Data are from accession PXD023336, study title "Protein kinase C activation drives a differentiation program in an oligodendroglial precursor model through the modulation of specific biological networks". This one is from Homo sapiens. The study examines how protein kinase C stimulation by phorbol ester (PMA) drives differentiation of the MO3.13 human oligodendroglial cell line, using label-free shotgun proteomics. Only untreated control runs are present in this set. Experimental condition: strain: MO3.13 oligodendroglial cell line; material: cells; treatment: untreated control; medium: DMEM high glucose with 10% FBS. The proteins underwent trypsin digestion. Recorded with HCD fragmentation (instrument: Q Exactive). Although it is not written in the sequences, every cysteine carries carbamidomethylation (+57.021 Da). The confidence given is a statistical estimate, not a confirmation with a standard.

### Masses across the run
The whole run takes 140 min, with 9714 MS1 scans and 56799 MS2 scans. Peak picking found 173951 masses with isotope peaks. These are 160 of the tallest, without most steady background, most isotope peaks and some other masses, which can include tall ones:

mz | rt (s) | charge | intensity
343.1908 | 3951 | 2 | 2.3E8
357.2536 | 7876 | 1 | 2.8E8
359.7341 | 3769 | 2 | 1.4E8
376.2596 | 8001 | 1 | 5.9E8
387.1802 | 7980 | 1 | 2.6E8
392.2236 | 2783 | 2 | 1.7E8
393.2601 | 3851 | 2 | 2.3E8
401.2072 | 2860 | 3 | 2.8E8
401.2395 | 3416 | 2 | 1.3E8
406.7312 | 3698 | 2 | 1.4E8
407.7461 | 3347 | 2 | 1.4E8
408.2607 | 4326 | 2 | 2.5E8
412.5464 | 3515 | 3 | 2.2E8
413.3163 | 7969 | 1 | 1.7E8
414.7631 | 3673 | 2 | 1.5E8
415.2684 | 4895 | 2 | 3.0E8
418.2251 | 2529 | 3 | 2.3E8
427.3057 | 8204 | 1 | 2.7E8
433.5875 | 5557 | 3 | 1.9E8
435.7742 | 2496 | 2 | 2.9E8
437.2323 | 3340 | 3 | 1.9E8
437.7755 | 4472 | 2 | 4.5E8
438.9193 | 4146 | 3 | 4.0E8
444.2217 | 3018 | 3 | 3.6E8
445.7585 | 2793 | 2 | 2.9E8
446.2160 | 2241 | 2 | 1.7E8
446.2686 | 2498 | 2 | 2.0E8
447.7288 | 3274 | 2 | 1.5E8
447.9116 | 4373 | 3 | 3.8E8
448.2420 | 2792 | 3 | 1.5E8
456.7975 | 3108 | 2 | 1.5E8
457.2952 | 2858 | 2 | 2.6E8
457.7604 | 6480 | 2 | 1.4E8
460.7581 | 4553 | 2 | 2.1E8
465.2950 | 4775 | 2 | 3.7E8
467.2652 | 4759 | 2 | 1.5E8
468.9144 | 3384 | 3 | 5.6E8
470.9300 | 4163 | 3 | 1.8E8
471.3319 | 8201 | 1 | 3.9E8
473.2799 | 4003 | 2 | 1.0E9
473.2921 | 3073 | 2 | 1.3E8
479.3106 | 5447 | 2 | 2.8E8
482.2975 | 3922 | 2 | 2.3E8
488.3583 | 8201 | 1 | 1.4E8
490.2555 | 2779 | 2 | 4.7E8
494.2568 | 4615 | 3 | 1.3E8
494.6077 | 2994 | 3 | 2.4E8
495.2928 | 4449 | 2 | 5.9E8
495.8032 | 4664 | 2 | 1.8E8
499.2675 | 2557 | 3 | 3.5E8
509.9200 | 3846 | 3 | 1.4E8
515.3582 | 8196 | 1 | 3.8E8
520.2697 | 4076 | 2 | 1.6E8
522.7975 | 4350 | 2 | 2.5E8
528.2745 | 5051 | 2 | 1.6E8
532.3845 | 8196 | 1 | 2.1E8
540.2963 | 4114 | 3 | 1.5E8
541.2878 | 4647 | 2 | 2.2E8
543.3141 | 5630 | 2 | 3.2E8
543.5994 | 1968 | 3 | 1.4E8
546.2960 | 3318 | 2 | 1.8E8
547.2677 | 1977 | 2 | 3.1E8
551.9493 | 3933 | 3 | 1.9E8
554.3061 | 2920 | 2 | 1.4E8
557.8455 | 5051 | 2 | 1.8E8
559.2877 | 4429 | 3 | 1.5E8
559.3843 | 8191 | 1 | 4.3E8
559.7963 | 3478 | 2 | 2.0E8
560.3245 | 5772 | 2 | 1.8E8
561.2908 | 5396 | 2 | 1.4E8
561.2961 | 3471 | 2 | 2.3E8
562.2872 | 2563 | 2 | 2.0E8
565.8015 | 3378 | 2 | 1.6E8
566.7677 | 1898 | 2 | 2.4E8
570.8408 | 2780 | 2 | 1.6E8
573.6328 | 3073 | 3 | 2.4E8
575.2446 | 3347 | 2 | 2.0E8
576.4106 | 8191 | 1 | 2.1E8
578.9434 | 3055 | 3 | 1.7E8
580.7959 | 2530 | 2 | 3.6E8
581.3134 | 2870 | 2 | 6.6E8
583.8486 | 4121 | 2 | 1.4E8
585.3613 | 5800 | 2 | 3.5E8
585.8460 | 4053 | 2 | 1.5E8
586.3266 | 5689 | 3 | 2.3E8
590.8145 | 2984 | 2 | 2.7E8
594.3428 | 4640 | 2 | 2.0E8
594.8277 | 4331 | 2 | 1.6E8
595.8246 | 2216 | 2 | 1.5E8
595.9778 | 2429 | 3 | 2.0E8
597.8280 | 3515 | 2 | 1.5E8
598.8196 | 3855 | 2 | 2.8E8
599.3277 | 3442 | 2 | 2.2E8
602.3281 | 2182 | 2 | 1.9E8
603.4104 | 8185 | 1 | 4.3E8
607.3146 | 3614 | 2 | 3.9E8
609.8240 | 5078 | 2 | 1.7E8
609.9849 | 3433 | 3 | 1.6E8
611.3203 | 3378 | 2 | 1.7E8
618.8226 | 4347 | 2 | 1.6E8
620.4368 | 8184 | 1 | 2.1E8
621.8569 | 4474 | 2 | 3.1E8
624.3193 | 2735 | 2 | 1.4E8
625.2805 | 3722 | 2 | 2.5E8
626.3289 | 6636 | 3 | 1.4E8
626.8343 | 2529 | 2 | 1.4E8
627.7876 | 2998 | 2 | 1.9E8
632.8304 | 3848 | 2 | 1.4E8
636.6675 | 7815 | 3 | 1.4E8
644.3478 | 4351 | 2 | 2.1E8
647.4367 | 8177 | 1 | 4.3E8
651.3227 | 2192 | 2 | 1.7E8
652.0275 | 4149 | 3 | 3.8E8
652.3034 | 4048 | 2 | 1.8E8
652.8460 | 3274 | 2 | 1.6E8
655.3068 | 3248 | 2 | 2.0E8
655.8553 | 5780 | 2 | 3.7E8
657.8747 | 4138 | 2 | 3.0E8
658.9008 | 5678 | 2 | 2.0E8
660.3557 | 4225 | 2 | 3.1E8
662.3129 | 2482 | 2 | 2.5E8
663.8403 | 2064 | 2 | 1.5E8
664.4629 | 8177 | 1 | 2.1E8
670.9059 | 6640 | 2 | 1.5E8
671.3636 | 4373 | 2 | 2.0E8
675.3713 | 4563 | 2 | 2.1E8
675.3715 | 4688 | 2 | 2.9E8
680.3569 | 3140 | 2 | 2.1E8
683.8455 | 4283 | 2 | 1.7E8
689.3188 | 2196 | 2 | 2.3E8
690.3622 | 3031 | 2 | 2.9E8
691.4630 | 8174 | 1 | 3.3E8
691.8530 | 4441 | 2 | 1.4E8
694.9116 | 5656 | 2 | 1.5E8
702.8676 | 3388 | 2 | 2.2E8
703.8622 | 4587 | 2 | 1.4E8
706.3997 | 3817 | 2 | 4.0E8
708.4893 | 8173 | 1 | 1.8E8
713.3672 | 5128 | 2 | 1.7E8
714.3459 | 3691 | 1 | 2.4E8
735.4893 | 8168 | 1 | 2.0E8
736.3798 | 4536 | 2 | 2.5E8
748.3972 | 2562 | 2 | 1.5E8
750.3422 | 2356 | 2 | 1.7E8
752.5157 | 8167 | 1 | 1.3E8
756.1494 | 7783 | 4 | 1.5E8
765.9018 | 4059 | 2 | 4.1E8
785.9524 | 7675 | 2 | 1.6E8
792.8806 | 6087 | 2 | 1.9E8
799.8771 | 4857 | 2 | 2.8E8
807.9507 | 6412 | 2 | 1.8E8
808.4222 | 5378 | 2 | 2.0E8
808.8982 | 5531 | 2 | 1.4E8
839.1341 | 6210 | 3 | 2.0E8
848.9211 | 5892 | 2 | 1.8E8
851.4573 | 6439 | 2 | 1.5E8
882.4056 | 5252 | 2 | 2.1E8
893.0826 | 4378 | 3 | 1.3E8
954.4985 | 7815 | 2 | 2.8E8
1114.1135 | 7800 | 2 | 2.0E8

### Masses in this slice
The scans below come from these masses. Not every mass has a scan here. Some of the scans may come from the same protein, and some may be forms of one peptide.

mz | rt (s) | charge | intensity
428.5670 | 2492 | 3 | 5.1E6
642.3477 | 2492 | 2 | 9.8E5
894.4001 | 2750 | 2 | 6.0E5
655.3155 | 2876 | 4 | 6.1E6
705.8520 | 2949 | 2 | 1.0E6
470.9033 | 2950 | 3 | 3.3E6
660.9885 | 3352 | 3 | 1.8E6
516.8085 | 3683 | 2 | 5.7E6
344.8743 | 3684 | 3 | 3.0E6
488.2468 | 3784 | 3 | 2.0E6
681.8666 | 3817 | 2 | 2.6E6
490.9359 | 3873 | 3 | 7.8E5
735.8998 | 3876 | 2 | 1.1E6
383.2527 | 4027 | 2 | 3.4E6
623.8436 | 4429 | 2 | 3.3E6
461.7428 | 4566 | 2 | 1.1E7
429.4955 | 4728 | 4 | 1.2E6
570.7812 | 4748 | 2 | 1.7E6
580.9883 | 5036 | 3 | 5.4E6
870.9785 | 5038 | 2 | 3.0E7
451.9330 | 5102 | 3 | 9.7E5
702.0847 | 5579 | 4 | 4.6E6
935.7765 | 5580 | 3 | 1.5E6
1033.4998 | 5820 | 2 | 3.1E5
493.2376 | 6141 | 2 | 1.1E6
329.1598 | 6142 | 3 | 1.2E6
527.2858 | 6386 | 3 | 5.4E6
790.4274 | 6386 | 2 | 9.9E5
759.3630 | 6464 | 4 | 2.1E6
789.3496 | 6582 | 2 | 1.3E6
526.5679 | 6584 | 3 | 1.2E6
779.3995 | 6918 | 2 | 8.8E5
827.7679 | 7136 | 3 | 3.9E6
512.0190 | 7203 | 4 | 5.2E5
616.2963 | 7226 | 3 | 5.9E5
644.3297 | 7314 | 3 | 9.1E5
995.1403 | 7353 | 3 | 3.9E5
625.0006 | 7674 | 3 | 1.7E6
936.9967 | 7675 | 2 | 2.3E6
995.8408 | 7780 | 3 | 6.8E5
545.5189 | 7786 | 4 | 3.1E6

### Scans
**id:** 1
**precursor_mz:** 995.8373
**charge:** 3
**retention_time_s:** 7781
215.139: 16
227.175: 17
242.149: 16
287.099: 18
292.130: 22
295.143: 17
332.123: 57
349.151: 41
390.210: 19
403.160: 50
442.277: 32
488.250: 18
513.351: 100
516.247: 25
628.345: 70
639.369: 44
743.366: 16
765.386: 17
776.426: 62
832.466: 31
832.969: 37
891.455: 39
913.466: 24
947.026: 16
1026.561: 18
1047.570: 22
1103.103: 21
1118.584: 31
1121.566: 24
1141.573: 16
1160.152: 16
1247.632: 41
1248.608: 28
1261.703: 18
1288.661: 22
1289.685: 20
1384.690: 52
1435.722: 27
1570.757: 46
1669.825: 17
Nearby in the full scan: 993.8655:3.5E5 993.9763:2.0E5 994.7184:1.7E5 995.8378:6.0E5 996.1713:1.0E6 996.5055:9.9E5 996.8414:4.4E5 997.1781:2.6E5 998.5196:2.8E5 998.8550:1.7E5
Peak annotations: y3 +SQR = 390.210, y7 = 776.426, y8 +D = 891.455, y10 +QV = 1118.584, y11 +E = 1247.632, y12 +H = 1384.690, y13 +W = 1570.757, y14 +V = 1669.825, b3 +QGY = 349.151, b8 = 832.466, b3-NH3 = 332.123, b4-NH3 = 403.160, b5-NH3 = 516.247, b6-H2O = 628.345, int(LL) = 227.175, int(LQ) = 242.149, int(GYA) = 292.130
Ranked matches:
1) QGYALLVSDLQQVWHEQVDTSVVSQR (strong, 90%)
From: Non-homologous end-joining factor 1 (NHEJ1, Q9H9Q4)

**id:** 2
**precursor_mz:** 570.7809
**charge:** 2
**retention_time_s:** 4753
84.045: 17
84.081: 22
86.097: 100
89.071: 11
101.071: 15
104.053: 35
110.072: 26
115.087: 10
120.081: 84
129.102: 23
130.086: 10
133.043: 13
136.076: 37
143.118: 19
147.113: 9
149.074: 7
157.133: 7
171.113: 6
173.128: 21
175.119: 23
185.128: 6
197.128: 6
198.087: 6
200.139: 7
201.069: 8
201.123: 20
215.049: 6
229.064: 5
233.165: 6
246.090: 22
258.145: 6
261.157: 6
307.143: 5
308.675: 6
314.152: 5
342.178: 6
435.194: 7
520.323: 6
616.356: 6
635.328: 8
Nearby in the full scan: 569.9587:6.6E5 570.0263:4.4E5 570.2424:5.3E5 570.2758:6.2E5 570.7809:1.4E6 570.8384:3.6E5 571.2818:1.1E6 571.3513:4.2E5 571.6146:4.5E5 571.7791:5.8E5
Peak annotations: y1 +K = 147.113, y3 +CQ = 435.194, y5 +SL = 635.328, b2 +MN = 246.090, y1-H2O = 129.102, y1-NH3 = 130.086, y2-NH3 = 258.145, b2-NH3 = 229.064, int(SL-CO) = 173.128, int(SL) = 201.123, immonium Q-NH3 = 84.045, immonium K-NH3 = 84.081, immonium L/I = 86.097, immonium Q = 101.071, immonium M = 104.053, immonium F = 120.081, immonium C(cam) = 133.043
Ranked matches:
1) MNLFSLCQK (very strong, 99%)
From: Serine/threonine-protein kinase Nek6 (NEK6, Q9HC98)

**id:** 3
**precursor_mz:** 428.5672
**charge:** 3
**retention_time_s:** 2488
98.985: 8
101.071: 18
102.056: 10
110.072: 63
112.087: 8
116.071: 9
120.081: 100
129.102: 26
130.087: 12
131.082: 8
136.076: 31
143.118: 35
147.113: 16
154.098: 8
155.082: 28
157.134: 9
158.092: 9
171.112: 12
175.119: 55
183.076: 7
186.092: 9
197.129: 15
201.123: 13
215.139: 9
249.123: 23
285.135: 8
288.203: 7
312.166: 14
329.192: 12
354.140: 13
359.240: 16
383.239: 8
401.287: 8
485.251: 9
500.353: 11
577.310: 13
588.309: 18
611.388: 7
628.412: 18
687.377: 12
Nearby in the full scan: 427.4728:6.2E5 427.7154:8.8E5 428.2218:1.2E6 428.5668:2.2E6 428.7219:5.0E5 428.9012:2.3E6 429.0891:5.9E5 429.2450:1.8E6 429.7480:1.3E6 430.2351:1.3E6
Peak annotations: y1 +R = 175.119, y2 +I = 288.203, y3 +I = 401.287, y4 +V = 500.353, y5 +Q = 628.412, y6++ +H = 383.239, y1-NH3 = 158.092, y5-NH3 = 611.388, b2-NH3 = 183.076, b4-H2O = 354.140, a1 = 101.071, int(FH) = 285.135, immonium H = 110.072, immonium R-NH3 = 112.087, immonium F = 120.081
Ranked matches:
1) QAGDFHQVIIR (very strong, 99%)
From: Probable serine carboxypeptidase CPVL (CPVL, Q9H3G5)

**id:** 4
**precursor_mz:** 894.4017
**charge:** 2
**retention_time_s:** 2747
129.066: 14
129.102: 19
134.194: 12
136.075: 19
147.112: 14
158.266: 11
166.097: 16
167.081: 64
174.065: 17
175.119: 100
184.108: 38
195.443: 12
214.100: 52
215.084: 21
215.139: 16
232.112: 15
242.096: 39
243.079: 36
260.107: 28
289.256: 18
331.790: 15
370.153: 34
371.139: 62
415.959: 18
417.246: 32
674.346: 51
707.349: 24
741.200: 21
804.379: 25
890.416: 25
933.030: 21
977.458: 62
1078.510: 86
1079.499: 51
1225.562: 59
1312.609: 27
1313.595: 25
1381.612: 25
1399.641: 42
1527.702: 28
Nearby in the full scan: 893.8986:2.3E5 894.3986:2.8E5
Peak annotations: none
Ranked matches: no peptide assigned

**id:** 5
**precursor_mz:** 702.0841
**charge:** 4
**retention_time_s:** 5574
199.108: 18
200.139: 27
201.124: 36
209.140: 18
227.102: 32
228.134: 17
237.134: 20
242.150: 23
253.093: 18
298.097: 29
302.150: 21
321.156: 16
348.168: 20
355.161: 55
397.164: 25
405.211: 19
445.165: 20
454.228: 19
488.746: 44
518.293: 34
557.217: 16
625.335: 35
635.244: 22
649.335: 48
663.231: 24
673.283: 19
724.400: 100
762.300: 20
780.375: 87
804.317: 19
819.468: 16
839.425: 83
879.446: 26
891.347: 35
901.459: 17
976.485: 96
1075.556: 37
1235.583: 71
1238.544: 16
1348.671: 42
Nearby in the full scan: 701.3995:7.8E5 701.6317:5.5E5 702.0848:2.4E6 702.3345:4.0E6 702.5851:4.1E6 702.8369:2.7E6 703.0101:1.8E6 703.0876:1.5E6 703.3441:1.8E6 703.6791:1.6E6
Peak annotations: y5 = 625.335, y6 +V = 724.400, y7 +D = 839.425, y8 +H = 976.485, y8++ = 488.746, y9 +V = 1075.556, y10 +C = 1235.583, y11 +I = 1348.671, y15++ = 901.459, b2 +IS = 201.124, y2-NH3 = 321.156, int(EP-CO) = 199.108, int(QV-CO) = 200.139, int(HV-CO) = 209.140, int(EP) = 227.102, int(QV) = 228.134, int(HV) = 237.134, int(HD) = 253.093, int(CH) = 298.097, int(PEQ) = 355.161, int(CHV) = 397.164, int(FCH) = 445.165, int(PEQV) = 454.228
Ranked matches:
1) ISMFCHVEPEQVICVHDVSSIYR (strong, 90%)
From: CTP synthase 1 (CTPS1, P17812)
Probably co-isolated: KLPGFPTQDDEVMMLTER [z=3] - y3 = 405.211, y4 = 518.293, y5 = 649.335, y6 = 780.375, y7 = 879.446, y10 = 1238.544

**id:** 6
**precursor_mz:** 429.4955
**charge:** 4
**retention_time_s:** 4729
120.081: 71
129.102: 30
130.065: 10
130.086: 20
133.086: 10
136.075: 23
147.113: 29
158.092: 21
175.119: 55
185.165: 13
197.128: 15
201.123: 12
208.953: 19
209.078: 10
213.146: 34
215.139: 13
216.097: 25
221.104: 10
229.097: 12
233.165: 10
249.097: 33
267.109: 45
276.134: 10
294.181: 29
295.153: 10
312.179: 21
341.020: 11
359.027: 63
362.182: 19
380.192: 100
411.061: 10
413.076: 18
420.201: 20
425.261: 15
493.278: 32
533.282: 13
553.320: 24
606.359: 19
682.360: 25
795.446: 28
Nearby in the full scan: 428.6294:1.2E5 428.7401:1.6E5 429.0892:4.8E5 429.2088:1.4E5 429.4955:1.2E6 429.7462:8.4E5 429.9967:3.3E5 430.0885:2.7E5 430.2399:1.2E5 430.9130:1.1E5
Peak annotations: y1 +R = 175.119, y2 +H = 312.179, y3 +L = 425.261, y4 +Q = 553.320, y5 +E = 682.360, y6 +L = 795.446, b2 +EH = 267.109, b3 +L = 380.192, b4 +I = 493.278, b5 +L = 606.359, y1-NH3 = 158.092, y2-NH3 = 295.153, b2-H2O = 249.097, b3-H2O = 362.182, int(SQ) = 216.097
Ranked matches:
1) EHLILVSQLEQLHR (very strong, 99%)
From: Gamma-tubulin complex component 2 (TUBGCP2, Q9BSJ2)

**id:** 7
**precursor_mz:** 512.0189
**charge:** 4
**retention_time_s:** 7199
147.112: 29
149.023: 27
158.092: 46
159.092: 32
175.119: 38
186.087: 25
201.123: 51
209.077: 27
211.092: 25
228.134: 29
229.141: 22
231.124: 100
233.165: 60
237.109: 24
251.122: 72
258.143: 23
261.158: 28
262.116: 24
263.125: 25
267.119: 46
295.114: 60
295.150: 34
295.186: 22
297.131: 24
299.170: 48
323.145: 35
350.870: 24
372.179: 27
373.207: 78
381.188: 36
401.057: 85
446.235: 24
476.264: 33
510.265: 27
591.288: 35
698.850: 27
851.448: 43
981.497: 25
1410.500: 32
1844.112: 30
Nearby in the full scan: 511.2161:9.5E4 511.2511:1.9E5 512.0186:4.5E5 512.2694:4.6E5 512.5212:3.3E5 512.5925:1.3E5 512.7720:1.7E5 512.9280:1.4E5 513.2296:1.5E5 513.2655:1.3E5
Peak annotations: y1 +K = 147.112, y3 +PE = 373.207, y4 +H = 510.265, y8 = 981.497, b2 +NA = 186.087, b3 +L = 299.170, b4 +F = 446.235, y2-H2O = 258.143, a2 = 158.092, int(DKH) = 381.188
Ranked matches:
1) NALFNLMFLDLDKHPEK (strong, 90%)
From: Small subunit processome component 20 homolog (UTP20, O75691)

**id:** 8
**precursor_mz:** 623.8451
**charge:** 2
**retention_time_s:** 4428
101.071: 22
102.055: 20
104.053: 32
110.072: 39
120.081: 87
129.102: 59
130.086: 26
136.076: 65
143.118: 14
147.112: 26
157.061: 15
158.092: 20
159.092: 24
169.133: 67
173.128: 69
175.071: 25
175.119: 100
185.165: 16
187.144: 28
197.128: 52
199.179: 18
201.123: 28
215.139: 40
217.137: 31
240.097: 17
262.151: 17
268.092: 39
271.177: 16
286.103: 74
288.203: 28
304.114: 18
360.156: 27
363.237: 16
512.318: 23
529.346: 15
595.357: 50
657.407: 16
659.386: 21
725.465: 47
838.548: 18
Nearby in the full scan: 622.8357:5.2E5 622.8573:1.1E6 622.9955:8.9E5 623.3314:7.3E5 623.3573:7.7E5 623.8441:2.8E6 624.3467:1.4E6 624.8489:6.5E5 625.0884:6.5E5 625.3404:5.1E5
Peak annotations: y1 +R = 175.119, y2 +I = 288.203, y4 +QI = 529.346, y1-NH3 = 158.092, y2-NH3 = 271.177, y4-NH3 = 512.318, y6-H2O = 725.465, y6-H2O++ = 363.237, y7-H2O = 838.548, a1 = 101.071, immonium M = 104.053
Ranked matches:
1) QDM[+15.9949]LTLQIIR (strong, 90%)
From: Phosphatidylinositol 4,5-bisphosphate 3-kinase catalytic subunit alpha isoform (PIK3CA, P42336)

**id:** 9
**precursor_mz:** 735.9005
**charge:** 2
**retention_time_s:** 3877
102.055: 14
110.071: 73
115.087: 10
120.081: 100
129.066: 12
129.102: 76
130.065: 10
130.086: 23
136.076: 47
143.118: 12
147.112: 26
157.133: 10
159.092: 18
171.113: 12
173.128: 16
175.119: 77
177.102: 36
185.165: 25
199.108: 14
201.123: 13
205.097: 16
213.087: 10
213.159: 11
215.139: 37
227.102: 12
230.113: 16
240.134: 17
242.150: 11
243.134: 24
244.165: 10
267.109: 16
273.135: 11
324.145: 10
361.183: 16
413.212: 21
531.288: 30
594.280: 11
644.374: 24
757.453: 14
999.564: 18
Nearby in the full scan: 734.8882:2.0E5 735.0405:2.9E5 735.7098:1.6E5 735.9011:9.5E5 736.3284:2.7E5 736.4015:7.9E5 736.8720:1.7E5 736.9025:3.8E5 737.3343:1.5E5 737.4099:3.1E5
Peak annotations: y1 +R = 175.119, y3 +AD = 361.183, y5 +GI = 531.288, y6 +L = 644.374, y7 +L = 757.453, y9 +NQ = 999.564, b2 +IE = 243.134, a2 = 215.139, int(GIA) = 242.150, immonium E = 102.055
Ranked matches:
1) IETQNQLLGIADR (very strong, 99%)
From: Dysferlin (DYSF, O75923)

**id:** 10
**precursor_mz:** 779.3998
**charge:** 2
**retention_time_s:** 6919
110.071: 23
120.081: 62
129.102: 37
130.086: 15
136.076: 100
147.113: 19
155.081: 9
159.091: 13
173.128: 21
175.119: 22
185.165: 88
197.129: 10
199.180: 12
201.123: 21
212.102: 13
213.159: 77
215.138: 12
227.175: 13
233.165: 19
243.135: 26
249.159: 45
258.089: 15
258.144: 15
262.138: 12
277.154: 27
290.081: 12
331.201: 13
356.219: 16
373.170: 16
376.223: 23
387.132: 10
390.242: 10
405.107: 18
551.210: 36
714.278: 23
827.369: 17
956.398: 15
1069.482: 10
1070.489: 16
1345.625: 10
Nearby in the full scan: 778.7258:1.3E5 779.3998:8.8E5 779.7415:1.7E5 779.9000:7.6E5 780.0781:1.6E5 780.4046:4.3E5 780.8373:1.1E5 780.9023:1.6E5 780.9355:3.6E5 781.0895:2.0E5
Peak annotations: y1 +K = 147.113, y2 +D = 262.138, y4 +CE = 551.210, y5 +Y = 714.278, y6 +L = 827.369, y7 +E = 956.398, y8 +L = 1069.482, y10 +YL = 1345.625, b2 +VL = 213.159, b3 +Y = 376.223, y1-H2O = 129.102, y1-NH3 = 130.086, y3-H2O = 373.170, a2 = 185.165, int(LL-CO) = 199.180, int(LE-CO) = 215.138, int(LL) = 227.175, int(LE) = 243.135, int(LY-CO) = 249.159, int(LY) = 277.154, int(CE) = 290.081, int(LLE) = 356.219, int(CED) = 405.107, immonium Y = 136.076
Ranked matches:
1) VLYLLELYCEDK (very strong, 99%)
From: Small subunit processome component 20 homolog (UTP20, O75691)

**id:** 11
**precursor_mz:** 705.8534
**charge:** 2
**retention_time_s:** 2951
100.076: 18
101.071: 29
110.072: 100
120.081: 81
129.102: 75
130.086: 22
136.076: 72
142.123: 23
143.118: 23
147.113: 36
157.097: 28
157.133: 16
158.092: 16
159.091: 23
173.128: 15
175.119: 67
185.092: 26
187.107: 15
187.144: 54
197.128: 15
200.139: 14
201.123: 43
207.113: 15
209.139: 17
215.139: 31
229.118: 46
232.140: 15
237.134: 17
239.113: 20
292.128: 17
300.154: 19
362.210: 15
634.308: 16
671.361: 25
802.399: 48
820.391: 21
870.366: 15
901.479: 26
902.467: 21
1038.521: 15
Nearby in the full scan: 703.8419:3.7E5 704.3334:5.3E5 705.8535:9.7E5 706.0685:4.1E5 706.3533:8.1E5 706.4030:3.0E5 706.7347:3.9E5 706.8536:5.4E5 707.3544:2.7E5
Peak annotations: y1 +R = 175.119, y5 = 671.361, y6 +M = 802.399, y7 +V = 901.479, y8 +H = 1038.521, b2 +SP = 185.092, y1-NH3 = 158.092, a2 = 157.097, immonium H = 110.072, immonium W = 159.091
Ranked matches:
1) SPSTHVMPNWVR (very strong, 99%)
From: Acetylcholine receptor subunit alpha (CHRNA1, P02708)

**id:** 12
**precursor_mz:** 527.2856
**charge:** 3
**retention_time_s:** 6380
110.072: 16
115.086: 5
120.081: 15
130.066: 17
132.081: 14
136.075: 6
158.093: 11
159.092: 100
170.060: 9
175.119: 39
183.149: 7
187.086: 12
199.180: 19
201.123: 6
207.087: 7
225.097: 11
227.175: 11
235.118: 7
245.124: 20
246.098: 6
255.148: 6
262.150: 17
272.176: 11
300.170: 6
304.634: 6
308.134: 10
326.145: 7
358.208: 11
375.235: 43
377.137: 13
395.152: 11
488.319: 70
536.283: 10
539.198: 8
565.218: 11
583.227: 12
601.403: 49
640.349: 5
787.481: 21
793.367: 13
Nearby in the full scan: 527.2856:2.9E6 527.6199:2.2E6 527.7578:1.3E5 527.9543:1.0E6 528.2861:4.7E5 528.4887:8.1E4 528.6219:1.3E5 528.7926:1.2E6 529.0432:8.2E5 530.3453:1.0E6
Peak annotations: y1 +R = 175.119, y2 +S = 262.150, y3 +L = 375.235, y4 +L = 488.319, y5 +L = 601.403, y6 +W = 787.481, b3 +CPH = 395.152, b5 +ST = 583.227, b7 +PL = 793.367, y1-NH3 = 158.093, y2-NH3 = 245.124, y3-NH3 = 358.208, b3-H2O = 377.137, b5-H2O = 565.218, int(LL-CO) = 199.180, int(LS) = 201.123, int(HS-H2O) = 207.087, int(HS) = 225.097, int(LL) = 227.175, int(PH) = 235.118, int(LW-CO) = 272.176, int(LW) = 300.170, int(HST-H2O) = 308.134, int(HST) = 326.145, immonium H = 110.072, immonium W = 159.092
Ranked matches:
1) CPHSTPLWLLLSR (very strong, 99%)
From: Pre-mRNA-processing factor 6 (PRPF6, O94906)

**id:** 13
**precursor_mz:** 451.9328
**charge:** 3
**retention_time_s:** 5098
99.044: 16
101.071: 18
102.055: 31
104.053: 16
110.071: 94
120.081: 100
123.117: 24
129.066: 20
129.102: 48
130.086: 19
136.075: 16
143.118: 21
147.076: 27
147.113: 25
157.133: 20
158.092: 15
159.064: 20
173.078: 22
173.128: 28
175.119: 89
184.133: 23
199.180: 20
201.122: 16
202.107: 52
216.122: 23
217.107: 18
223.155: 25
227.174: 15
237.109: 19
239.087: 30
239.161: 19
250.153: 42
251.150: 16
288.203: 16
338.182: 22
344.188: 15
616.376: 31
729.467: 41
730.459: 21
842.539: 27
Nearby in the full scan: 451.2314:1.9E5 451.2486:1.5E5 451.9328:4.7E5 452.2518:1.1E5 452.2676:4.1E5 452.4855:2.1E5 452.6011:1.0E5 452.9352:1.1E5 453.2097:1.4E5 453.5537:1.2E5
Peak annotations: y1 +R = 175.119, y2 +L = 288.203, y5 +SQL = 616.376, y6 +L = 729.467, y7 +I = 842.539, y1-NH3 = 158.092, a2 = 147.076, int(TVH) = 338.182, immonium Q = 101.071, immonium H = 110.071
Ranked matches:
1) SSTVHILSQLLR (strong, 90%)
From: Transcription termination factor 2 (TTF2, Q9UNY4)

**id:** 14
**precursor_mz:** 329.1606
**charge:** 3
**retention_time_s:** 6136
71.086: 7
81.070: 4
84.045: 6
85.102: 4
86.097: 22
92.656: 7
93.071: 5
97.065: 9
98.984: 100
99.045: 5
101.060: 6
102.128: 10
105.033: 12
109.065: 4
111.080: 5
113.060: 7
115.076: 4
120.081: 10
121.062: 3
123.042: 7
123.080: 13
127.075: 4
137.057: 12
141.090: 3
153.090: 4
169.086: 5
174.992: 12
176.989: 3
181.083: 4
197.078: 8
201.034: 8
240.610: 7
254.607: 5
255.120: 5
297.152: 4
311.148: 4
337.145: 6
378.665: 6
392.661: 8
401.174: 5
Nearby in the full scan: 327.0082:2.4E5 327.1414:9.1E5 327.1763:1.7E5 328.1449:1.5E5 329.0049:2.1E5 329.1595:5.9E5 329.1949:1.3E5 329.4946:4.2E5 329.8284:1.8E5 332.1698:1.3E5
Peak annotations: y5++ = 337.145, y6++ +Q = 401.174, y6-NH3++ = 392.661, immonium Q-NH3 = 84.045, immonium L/I = 86.097
Ranked matches:
1) LAQTYM[+15.9949]DK (strong, 90%)
From: Amyloid protein-binding protein 2 (APPBP2, Q92624)

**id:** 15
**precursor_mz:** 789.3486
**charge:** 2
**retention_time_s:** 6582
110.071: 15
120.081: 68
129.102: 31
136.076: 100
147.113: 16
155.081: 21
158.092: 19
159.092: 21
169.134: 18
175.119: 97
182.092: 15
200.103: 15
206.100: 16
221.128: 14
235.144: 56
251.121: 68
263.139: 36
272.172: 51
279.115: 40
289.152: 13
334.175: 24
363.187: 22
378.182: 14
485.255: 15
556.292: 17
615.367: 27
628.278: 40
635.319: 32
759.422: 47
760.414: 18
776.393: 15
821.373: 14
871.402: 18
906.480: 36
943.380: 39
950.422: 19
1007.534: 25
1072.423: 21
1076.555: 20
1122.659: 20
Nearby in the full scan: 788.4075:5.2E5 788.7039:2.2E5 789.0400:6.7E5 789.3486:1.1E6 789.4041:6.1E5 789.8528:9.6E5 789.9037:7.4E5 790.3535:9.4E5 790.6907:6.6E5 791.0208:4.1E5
Peak annotations: y1 +R = 175.119, y5 = 635.319, y7 +AD = 821.373, y8 +E = 950.422, b2 +MF = 279.115, b3 +V = 378.182, b5 +LD[+21.9819] = 628.278, b8 +EAD = 943.380, b9 +E = 1072.423, y1-NH3 = 158.092, a2 = 251.121, immonium F = 120.081
Ranked matches:
1) MFVLDEADEMLSR with a sodium ion in place of a proton (+21.982 Da); the site is not settled (strong, 90%)
From: Eukaryotic initiation factor 4A-I (EIF4A1, P60842) (or a close relative)

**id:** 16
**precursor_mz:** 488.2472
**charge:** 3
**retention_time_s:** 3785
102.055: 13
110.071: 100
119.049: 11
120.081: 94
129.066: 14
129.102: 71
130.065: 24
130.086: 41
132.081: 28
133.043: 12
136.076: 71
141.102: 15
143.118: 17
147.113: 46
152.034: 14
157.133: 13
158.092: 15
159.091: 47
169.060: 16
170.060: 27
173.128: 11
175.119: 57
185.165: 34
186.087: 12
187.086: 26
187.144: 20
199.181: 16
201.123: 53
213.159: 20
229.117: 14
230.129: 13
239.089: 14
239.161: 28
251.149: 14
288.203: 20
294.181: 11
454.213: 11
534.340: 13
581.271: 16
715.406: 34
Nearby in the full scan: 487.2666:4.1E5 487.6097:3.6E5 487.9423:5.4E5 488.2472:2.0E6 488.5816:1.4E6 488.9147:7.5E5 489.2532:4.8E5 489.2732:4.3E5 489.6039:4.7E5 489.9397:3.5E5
Peak annotations: y1 +K = 147.113, y2 +F = 294.181, y3 +C = 454.213, b2 +GQ = 186.087, y1-H2O = 129.102, y1-NH3 = 130.086, b2-NH3 = 169.060, a2 = 158.092, immonium H = 110.071, immonium F = 120.081, immonium C(cam) = 133.043
Ranked matches:
1) GQNFHLVVNCFK (strong, 90%)
From: Small subunit processome component 20 homolog (UTP20, O75691)

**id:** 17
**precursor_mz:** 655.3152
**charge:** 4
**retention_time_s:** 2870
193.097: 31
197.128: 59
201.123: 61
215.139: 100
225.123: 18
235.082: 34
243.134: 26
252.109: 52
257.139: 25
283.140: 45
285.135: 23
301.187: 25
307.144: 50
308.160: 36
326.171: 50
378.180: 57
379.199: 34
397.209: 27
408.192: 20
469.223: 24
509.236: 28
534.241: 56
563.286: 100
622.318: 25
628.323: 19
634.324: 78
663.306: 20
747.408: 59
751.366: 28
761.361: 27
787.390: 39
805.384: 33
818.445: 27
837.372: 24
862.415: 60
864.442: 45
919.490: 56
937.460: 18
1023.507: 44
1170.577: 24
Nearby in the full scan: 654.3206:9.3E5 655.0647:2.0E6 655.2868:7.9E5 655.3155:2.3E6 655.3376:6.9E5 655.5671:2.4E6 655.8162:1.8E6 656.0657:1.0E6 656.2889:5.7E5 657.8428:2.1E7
Peak annotations: y5++ = 307.144, y11++ = 663.306, y13++ +QR = 805.384
Ranked matches:
1) IAAVQFTYDQRTEFSFTDYSTK (weak, 60%)
From: Cochlin (COCH, O43405), if the peptide is right

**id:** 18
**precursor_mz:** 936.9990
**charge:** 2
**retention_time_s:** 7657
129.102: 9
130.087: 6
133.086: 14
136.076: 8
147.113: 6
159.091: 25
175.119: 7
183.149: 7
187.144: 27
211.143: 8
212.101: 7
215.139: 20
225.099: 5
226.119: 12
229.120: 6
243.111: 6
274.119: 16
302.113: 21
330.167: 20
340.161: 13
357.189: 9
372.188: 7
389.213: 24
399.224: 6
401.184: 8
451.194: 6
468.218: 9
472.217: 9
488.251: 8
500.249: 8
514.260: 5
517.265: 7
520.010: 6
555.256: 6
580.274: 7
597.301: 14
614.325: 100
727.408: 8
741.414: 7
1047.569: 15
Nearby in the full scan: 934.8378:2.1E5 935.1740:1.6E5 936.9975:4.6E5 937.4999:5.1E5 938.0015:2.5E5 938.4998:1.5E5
Peak annotations: y1 +K = 147.113, y3 +NQ = 389.213, y4 +Q = 517.265, y5 +P = 614.325, y6 +I = 727.408, b2 +TI = 215.139, b3 +D = 330.167, y1-H2O = 129.102, y1-NH3 = 130.087, y3-NH3 = 372.188, y4-NH3 = 500.249, b5-H2O = 597.301, a2 = 187.144, int(IP-CO) = 183.149, int(IP) = 211.143, int(PQ) = 226.119, int(ID) = 229.120, int(QN) = 243.111, int(DW-CO) = 274.119, int(DW) = 302.113, int(PQN) = 340.161, int(WVA) = 357.189, int(DWV) = 401.184, int(PQNQ) = 468.218, int(DWVA) = 472.217, immonium W = 159.091
Ranked matches:
1) TIDWVAFAEIIPQNQK (strong, 90%)
From: ATP synthase peripheral stalk subunit d, mitochondrial (ATP5PD, O75947)

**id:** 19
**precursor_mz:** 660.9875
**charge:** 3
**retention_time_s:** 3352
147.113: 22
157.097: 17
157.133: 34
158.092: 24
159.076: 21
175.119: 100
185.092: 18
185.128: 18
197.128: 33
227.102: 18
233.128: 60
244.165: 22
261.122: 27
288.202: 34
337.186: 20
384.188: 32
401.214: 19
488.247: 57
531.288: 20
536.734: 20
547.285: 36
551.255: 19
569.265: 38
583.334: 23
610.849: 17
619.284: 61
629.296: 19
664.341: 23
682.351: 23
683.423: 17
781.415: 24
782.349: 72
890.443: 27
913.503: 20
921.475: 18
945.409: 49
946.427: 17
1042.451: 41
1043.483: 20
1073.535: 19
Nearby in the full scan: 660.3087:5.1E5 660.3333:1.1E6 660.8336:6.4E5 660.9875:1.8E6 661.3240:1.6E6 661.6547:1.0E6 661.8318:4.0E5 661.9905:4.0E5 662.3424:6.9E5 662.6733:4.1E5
Peak annotations: y1 +R = 175.119, y3 +PE = 401.214, y4 +S = 488.247, y5 +M = 619.284, y6 +Y = 782.349, y7 +Y = 945.409, y8 +P = 1042.451, b6 = 569.265, b7 +L = 682.351, b8 +V = 781.415, y1-NH3 = 158.092, y3-NH3 = 384.188, b2-H2O = 185.092, b6-H2O = 551.255, b7-H2O = 664.341, b10-H2O = 921.475, int(VG) = 157.097, int(GT) = 159.076, int(PE) = 227.102, int(PY-CO) = 233.128, int(PY) = 261.122
Ranked matches:
1) TTAAHSLVGTPYYMSPER (very strong, 99%)
From: Serine/threonine-protein kinase Nek6 (NEK6, Q9HC98) (or a close relative)

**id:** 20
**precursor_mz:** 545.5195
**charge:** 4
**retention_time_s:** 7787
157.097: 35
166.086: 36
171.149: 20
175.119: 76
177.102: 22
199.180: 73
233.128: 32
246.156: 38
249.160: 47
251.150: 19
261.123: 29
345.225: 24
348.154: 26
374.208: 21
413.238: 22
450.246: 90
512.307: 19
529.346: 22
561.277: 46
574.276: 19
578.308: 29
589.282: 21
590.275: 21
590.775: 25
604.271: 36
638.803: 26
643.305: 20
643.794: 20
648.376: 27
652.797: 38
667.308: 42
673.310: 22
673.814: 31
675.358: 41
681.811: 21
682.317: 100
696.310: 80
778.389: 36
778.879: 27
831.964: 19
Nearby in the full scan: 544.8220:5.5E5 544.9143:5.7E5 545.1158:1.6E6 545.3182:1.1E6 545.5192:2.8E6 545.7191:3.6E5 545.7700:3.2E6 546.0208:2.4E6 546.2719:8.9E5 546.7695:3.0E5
Peak annotations: y1 +R = 175.119, y2 +A = 246.156, y4 +GF = 450.246, y5 +Q = 578.308, y6 +P = 675.358, y12++ = 673.310, y14++ +PL = 778.389, b3 +SPY = 348.154, y5-NH3 = 561.277, a2 = 157.097, int(PYL) = 374.208, y12++ isotope = 673.814
Ranked matches:
1) SPYLYPLYGLGELPQGFAR with a calcium ion in place of two protons (+37.947 Da); the site is not settled (weak, 40%)
From: Rab GDP dissociation inhibitor beta (GDI2, P50395) (or a close relative), if the peptide is right

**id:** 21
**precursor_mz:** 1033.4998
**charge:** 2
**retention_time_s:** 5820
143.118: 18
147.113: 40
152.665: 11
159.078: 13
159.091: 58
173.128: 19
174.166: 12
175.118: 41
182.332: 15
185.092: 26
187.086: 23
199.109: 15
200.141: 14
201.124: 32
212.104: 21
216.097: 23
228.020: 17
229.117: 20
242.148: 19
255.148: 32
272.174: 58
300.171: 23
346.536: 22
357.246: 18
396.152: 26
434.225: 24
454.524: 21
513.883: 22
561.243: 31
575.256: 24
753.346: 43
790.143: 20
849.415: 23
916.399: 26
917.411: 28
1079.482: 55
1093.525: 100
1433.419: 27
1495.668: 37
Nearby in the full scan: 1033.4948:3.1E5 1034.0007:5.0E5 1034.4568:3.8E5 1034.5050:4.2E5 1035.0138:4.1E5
Peak annotations: y1 +R = 175.118, y4 +PEC = 561.243, y9 = 1093.525, y12 +SWE = 1495.668, b2 +WI = 300.171, a2 = 272.174, immonium W = 159.091
Ranked matches:
1) WITGLSWEPLHANPECR (strong, 90%)
From: Notchless protein homolog 1 (NLE1, Q9NVX2)

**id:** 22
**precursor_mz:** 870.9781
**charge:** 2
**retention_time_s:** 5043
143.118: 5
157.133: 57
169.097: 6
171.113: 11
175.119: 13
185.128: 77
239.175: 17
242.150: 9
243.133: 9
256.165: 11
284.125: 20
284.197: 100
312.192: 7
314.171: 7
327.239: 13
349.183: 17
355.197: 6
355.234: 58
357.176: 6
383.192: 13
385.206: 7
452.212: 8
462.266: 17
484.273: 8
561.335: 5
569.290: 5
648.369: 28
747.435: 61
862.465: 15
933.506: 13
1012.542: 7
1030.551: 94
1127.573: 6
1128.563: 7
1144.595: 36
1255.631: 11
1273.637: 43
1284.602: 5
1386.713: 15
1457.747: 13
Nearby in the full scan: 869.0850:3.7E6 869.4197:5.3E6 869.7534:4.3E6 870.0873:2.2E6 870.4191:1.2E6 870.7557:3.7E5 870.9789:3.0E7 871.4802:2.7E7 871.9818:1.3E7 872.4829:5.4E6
Peak annotations: y1 +R = 175.119, y3 +SS = 349.183, y4 +I = 462.266, y5 +V = 561.335, y6 +S = 648.369, y7 +V = 747.435, y8 +D = 862.465, y9 +A = 933.506, y10 +P = 1030.551, y11 +N = 1144.595, y12 +E = 1273.637, y13 +I = 1386.713, y14 +A = 1457.747, b2 +AI = 185.128, b3 +V = 284.197, b4 +A = 355.234, y10-H2O = 1012.542, y11-NH3 = 1127.573, y12-H2O = 1255.631, a2 = 157.133, a4 = 327.239, int(VA-CO) = 143.118, int(PA) = 169.097, int(VA) = 171.113, int(IE) = 243.133, int(PAD) = 284.125, int(AIE) = 314.171, int(IEN) = 357.176, int(PADV) = 383.192, int(PADVSV) = 569.290
Ranked matches:
1) AIVAIENPADVSVISSR (very strong, 99%)
From: Small ribosomal subunit protein uS2 (RPSA, P08865) (or a close relative)

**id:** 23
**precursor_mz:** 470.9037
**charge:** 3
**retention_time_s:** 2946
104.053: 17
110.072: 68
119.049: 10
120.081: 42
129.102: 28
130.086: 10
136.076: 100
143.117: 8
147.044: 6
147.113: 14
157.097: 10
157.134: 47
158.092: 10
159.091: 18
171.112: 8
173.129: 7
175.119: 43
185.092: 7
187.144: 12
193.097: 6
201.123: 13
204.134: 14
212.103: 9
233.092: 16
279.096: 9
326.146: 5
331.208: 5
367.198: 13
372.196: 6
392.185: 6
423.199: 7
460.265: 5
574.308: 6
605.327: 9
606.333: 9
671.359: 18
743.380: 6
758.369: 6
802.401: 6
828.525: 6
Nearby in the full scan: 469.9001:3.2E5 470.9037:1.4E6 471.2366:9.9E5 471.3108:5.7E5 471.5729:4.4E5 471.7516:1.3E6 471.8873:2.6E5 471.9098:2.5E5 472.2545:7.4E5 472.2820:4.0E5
The same neutral mass as scan 11, at another charge and at about the same time. Shared peaks include that scan's b2, y1, y5 and y6.
Peak annotations: y1 +R = 175.119, y3 +WV = 460.265, y4 +N = 574.308, y5 +P = 671.359, y6 +M = 802.401, b2 +SP = 185.092, y1-NH3 = 158.092, a2 = 157.097, int(STH) = 326.146, int(PSTH) = 423.199, immonium M = 104.053, immonium H = 110.072, immonium W = 159.091
Ranked matches:
1) SPSTHVMPNWVR (very strong, 99%)
From: Acetylcholine receptor subunit alpha (CHRNA1, P02708)

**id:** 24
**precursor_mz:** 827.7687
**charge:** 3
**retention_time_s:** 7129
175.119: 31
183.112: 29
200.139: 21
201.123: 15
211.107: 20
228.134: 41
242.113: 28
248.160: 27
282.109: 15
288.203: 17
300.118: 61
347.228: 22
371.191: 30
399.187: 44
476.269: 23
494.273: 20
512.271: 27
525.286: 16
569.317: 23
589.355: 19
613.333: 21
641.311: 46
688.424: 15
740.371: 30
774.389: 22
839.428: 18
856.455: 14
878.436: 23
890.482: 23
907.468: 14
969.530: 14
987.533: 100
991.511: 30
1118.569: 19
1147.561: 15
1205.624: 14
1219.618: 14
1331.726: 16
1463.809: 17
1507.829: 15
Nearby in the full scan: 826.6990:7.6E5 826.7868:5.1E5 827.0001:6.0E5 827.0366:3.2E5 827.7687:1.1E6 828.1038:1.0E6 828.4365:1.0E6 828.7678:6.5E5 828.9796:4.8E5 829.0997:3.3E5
Peak annotations: none
Ranked matches: no peptide assigned

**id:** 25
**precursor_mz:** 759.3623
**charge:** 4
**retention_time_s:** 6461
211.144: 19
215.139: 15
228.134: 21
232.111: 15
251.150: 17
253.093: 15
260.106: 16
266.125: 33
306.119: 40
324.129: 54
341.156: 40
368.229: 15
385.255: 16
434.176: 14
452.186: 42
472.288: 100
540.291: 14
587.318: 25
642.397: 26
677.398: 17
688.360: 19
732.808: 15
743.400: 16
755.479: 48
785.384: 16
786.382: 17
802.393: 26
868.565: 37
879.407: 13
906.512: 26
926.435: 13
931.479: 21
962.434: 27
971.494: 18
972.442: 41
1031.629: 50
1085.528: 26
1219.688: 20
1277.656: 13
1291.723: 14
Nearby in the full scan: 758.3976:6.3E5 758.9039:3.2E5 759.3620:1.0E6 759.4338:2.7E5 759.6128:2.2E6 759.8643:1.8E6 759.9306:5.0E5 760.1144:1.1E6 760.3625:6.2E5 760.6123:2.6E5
Peak annotations: y3 +PLR = 385.255, y4 +S = 472.288, y5 +D = 587.318, y6 +T = 688.360, y8 +CN = 962.434, b3 +ADH = 324.129, b4 +Q = 452.186, b13++ = 732.808, y3-NH3 = 368.229, y4-NH3++ = 228.134, y7-NH3 = 785.384, b3-H2O = 306.119, b4-H2O = 434.176, int(PL) = 211.144, int(LT) = 215.139, int(DH) = 253.093, int(HQ) = 266.125
Ranked matches:
1) ADHQPLTEASYVNLPTIALCNTDSPLR with a calcium ion in place of two protons (+37.947 Da); the site is not settled (weak, 40%)
From: Small ribosomal subunit protein uS2 (RPSA, P08865) (or a close relative), if the peptide is right

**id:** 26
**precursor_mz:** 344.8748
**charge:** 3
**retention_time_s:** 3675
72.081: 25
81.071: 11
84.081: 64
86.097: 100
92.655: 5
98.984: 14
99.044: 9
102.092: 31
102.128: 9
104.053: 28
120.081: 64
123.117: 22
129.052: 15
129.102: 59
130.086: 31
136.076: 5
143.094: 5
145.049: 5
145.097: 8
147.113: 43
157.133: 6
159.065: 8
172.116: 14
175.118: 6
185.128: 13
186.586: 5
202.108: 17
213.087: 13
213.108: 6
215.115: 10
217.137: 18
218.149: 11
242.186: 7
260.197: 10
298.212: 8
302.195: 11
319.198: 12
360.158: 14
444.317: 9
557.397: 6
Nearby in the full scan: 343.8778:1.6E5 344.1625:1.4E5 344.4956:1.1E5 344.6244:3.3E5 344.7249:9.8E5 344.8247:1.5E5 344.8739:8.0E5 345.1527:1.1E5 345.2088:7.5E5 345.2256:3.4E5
Peak annotations: y1 +K = 147.113, y2 +A = 218.149, y3 +T = 319.198, b2 +KL = 242.186, y1-H2O = 129.102, y1-NH3 = 130.086, int(PDF) = 360.158, immonium K-NH3 = 84.081, immonium L/I = 86.097, immonium F = 120.081
Ranked matches:
1) KLPDFLTAK (very strong, 99%)
From: Apoptosis inhibitor 5 (API5, Q9BZZ5)

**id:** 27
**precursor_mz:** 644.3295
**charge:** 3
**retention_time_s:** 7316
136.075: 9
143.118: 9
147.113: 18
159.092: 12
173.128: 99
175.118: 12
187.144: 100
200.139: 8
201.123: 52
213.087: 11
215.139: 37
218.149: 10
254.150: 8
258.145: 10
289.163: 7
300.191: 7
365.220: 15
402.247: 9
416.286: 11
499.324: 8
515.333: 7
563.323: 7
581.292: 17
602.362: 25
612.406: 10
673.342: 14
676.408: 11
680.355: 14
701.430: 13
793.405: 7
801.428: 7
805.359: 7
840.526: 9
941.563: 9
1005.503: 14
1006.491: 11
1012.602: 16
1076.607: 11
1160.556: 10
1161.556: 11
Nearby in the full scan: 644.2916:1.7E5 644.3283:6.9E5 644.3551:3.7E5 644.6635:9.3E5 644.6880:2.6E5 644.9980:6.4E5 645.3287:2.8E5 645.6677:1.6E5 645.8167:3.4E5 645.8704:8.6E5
Peak annotations: y1 +K = 147.113, y2 +A = 218.149, y3 +F = 365.220, y5 +TD = 581.292, y6 +V = 680.355, y10 = 1160.556, b2 +SL = 201.123, b3 +V = 300.191, y2-H2O = 200.139, a2 = 173.128, int(VAS) = 258.145, y10 isotope = 1161.556
Ranked matches:
1) SLVASLAEPDFVVTDFAK, carrying a sodium ion in place of a proton (+21.982 Da) at an undetermined site (strong, 90%)
From: Ubiquitin-like modifier-activating enzyme 1 (UBA1, P22314)

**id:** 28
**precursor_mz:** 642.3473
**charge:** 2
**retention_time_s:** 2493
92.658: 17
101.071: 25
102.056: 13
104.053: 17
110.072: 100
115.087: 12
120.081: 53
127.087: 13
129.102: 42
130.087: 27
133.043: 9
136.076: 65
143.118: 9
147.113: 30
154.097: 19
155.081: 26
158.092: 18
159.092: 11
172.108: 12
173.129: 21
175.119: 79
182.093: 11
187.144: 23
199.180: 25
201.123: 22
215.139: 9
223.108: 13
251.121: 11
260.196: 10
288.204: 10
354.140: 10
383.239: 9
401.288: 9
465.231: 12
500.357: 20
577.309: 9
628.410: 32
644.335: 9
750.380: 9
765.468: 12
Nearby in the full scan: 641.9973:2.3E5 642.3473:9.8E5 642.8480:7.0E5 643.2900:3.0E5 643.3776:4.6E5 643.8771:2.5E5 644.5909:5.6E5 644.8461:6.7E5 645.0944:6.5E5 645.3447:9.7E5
The same neutral mass as scan 3, at another charge and at about the same time. Recurring here: scan 3's y1, y2, y3, y4, y5 and y6++.
Peak annotations: y1 +R = 175.119, y2 +I = 288.204, y3 +I = 401.288, y4 +V = 500.357, y5 +Q = 628.410, y6 +H = 765.468, y6++ = 383.239, y1-NH3 = 158.092, b2-H2O = 182.093, b4-H2O = 354.140, a1 = 101.071, a2 = 172.108, immonium H = 110.072, immonium F = 120.081
Ranked matches:
1) QAGDFHQVIIR (very strong, 99%)
From: Probable serine carboxypeptidase CPVL (CPVL, Q9H3G5)

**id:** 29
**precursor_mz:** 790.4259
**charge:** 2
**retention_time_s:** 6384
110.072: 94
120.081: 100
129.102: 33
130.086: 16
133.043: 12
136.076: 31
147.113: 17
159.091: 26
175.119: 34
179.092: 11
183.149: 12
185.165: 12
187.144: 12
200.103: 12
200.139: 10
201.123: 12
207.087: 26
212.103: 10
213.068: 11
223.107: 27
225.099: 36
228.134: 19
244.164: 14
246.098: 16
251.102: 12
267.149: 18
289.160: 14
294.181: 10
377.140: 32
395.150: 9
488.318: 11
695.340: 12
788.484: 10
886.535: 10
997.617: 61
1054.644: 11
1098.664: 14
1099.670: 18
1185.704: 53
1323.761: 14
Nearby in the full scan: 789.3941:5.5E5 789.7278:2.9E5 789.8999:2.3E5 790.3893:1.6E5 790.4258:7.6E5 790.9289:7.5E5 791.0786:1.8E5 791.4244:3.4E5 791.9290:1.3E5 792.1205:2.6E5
Same neutral mass as scan 12, in a different charge state and at about the same time. Shared peaks include that scan's b3, y1 and y4.
Peak annotations: y1 +R = 175.119, y4 +LLS = 488.318, y8 = 997.617, y9 +T = 1098.664, y10 +S = 1185.704, b3 +CPH = 395.150, b3-H2O = 377.140, a1 = 133.043, immonium H = 110.072, immonium W = 159.091, y9 isotope = 1099.670
Ranked matches:
1) CPHSTPLWLLLSR (strong, 90%)
From: Pre-mRNA-processing factor 6 (PRPF6, O94906)

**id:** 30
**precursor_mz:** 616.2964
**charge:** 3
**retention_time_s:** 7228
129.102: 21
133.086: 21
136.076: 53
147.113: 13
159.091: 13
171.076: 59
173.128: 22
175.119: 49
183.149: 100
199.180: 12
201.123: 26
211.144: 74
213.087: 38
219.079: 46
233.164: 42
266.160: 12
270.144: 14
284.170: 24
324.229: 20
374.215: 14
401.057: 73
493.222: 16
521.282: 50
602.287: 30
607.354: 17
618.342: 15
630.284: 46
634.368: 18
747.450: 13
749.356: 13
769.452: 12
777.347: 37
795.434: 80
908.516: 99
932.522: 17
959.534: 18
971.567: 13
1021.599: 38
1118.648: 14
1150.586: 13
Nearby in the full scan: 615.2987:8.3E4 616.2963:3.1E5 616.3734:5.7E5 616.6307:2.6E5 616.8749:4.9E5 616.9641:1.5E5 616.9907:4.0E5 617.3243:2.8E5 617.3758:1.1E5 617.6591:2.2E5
Peak annotations: y1 +K = 147.113, y2 +H = 284.170, y7 = 769.452, y8 +Y = 932.522, y10 +SM = 1150.586, y1-H2O = 129.102, y2-H2O = 266.160, a2 = 219.079, immonium Y = 136.076
Ranked matches:
1) DMSSIYSMYSTLLAHK (strong, 90%)
From: Small subunit processome component 20 homolog (UTP20, O75691)
Probably co-isolated: IPILSTFLTAR [z=2] - y1 = 175.119, b2 = 211.144, b3 = 324.229, y5 = 607.354, y7 = 795.434, y8 = 908.516, y9 = 1021.599, y10 = 1118.648

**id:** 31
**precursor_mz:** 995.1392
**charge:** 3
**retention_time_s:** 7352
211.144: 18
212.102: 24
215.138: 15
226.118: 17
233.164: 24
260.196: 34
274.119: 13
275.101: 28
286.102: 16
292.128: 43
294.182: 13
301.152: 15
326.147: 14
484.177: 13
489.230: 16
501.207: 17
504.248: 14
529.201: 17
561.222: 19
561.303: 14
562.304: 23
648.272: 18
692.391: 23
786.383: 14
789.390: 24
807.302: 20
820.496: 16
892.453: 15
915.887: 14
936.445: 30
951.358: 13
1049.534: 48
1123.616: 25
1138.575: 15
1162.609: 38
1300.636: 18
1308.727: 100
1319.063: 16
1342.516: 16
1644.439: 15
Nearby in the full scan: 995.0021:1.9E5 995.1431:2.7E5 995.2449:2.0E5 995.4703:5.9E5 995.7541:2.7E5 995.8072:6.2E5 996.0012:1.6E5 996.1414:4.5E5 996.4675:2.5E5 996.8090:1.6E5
Peak annotations: y2 +LK = 260.196, y6 = 692.391, y7 +K = 820.496, y11 = 1308.727, b2 +YQ = 292.128, b2-H2O = 274.119, b2-NH3 = 275.101, int(DKG) = 301.152, int(PNN) = 326.147, int(PLYD) = 489.230
Ranked matches:
1) YQTDCAPNNGYFMIPLYDKGDFILK (weak, 60%)
From: BOS complex subunit NOMO1 (NOMO1, Q15155) (or a close relative), if the peptide is right

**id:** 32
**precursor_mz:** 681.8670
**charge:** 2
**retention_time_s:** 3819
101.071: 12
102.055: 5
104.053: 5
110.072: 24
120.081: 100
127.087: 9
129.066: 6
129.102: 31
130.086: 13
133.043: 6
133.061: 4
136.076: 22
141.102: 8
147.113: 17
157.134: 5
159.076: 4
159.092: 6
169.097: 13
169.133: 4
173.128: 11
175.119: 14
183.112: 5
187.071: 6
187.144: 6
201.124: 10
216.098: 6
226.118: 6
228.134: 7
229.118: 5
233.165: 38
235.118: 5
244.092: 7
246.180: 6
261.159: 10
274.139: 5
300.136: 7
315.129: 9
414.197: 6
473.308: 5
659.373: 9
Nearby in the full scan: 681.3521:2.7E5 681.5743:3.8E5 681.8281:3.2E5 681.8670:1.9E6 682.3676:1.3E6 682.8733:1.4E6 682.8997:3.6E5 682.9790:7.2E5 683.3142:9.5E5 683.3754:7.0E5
Peak annotations: y1 +K = 147.113, y2 +V = 246.180, y4 +QV = 473.308, y6 +GE = 659.373, b2 +FL = 261.159, y1-H2O = 129.102, y1-NH3 = 130.086, a2 = 233.165, int(GE-CO) = 159.076, int(SL-CO) = 173.128, int(SL-H2O) = 183.112, int(GE) = 187.071, int(SL) = 201.124, int(QS) = 216.098, int(QV) = 228.134, int(LD) = 229.118, int(DQ) = 244.092, int(GEQ) = 315.129, int(GEQV) = 414.197, immonium Q = 101.071, immonium E = 102.055, immonium F = 120.081
Ranked matches:
1) FLDQSLGEQVVK (strong, 90%)
From: Small subunit processome component 20 homolog (UTP20, O75691)

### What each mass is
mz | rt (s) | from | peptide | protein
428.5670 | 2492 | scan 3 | QAGDFHQVIIR | CPVL
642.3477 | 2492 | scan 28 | QAGDFHQVIIR | CPVL
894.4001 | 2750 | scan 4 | not assigned | -
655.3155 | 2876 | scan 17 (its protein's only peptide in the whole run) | IAAVQFTYDQRTEFSFTDYSTK (uncertain) | COCH, if the peptide is right (rests on one peptide)
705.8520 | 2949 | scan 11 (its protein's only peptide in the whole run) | SPSTHVMPNWVR | CHRNA1 (rests on one peptide)
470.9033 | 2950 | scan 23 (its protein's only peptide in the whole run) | SPSTHVMPNWVR | CHRNA1 (rests on one peptide)
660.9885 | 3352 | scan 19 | TTAAHSLVGTPYYMSPER | NEK6 (or a close relative)
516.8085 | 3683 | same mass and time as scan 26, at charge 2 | KLPDFLTAK | API5
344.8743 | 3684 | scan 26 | KLPDFLTAK | API5
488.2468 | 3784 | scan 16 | GQNFHLVVNCFK | UTP20
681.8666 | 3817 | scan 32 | FLDQSLGEQVVK | UTP20
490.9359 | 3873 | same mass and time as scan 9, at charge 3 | IETQNQLLGIADR | DYSF
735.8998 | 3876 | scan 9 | IETQNQLLGIADR | DYSF
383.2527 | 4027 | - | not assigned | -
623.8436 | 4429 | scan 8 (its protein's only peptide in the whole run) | QDM[+15.9949]LTLQIIR | PIK3CA (rests on one peptide)
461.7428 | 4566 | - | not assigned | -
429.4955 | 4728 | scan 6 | EHLILVSQLEQLHR | TUBGCP2
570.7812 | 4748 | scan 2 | MNLFSLCQK | NEK6
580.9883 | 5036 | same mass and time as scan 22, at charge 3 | AIVAIENPADVSVISSR | RPSA (or a close relative)
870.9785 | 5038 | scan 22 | AIVAIENPADVSVISSR | RPSA (or a close relative)
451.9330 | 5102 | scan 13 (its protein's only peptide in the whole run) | SSTVHILSQLLR | TTF2 (rests on one peptide)
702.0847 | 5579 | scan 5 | ISMFCHVEPEQVICVHDVSSIYR | CTPS1
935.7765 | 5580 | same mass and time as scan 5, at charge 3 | ISMFCHVEPEQVICVHDVSSIYR | CTPS1
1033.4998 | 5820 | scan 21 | WITGLSWEPLHANPECR | NLE1
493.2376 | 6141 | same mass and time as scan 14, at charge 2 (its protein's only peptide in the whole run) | LAQTYM[+15.9949]DK | APPBP2 (rests on one peptide)
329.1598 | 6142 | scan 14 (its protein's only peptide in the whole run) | LAQTYM[+15.9949]DK | APPBP2 (rests on one peptide)
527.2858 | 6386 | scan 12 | CPHSTPLWLLLSR | PRPF6
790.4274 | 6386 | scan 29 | CPHSTPLWLLLSR | PRPF6
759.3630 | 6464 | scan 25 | ADHQPLTEASYVNLPTIALCNTDSPLR plus a calcium ion in place of two protons (+37.947 Da), site not determined (only a guess) | RPSA (or a close relative), if the peptide is right
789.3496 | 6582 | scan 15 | MFVLDEADEMLSR and a sodium ion in place of a proton (+21.982 Da), position not fixed by the fragments | EIF4A1 (or a close relative)
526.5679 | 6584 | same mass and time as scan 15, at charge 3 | MFVLDEADEMLSR and a sodium ion in place of a proton (+21.982 Da), position not fixed by the fragments | EIF4A1 (or a close relative)
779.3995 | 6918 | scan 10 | VLYLLELYCEDK | UTP20
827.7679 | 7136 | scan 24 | not assigned | -
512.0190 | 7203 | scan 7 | NALFNLMFLDLDKHPEK | UTP20
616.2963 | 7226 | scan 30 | DMSSIYSMYSTLLAHK | UTP20
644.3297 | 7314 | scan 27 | SLVASLAEPDFVVTDFAK with a sodium ion in place of a proton (+21.982 Da) (unlocalised) | UBA1
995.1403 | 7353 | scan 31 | YQTDCAPNNGYFMIPLYDKGDFILK (uncertain) | NOMO1 (or a close relative), if the peptide is right
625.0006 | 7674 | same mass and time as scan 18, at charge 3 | TIDWVAFAEIIPQNQK | ATP5PD
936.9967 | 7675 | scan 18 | TIDWVAFAEIIPQNQK | ATP5PD
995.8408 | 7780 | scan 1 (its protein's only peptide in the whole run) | QGYALLVSDLQQVWHEQVDTSVVSQR | NHEJ1 (rests on one peptide)
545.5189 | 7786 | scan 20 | SPYLYPLYGLGELPQGFAR with a calcium ion in place of two protons (+37.947 Da) (unlocalised) (only a guess) | GDI2 (or a close relative), if the peptide is right

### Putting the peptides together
- Scans 2 and 19: 2 peptides of Serine/threonine-protein kinase Nek6 (NEK6, Q9HC98). These scans cover residues 201-218 and 252-260 of its 313 residues. 1 of the peptides could also come from a close relative.
- Scans 7, 10, 16, 30 and 32: 5 peptides of Small subunit processome component 20 homolog (UTP20, O75691). These scans cover residues 166-181, 204-220, 2174-2185, 2544-2555 and 2563-2574 of its 2785 residues.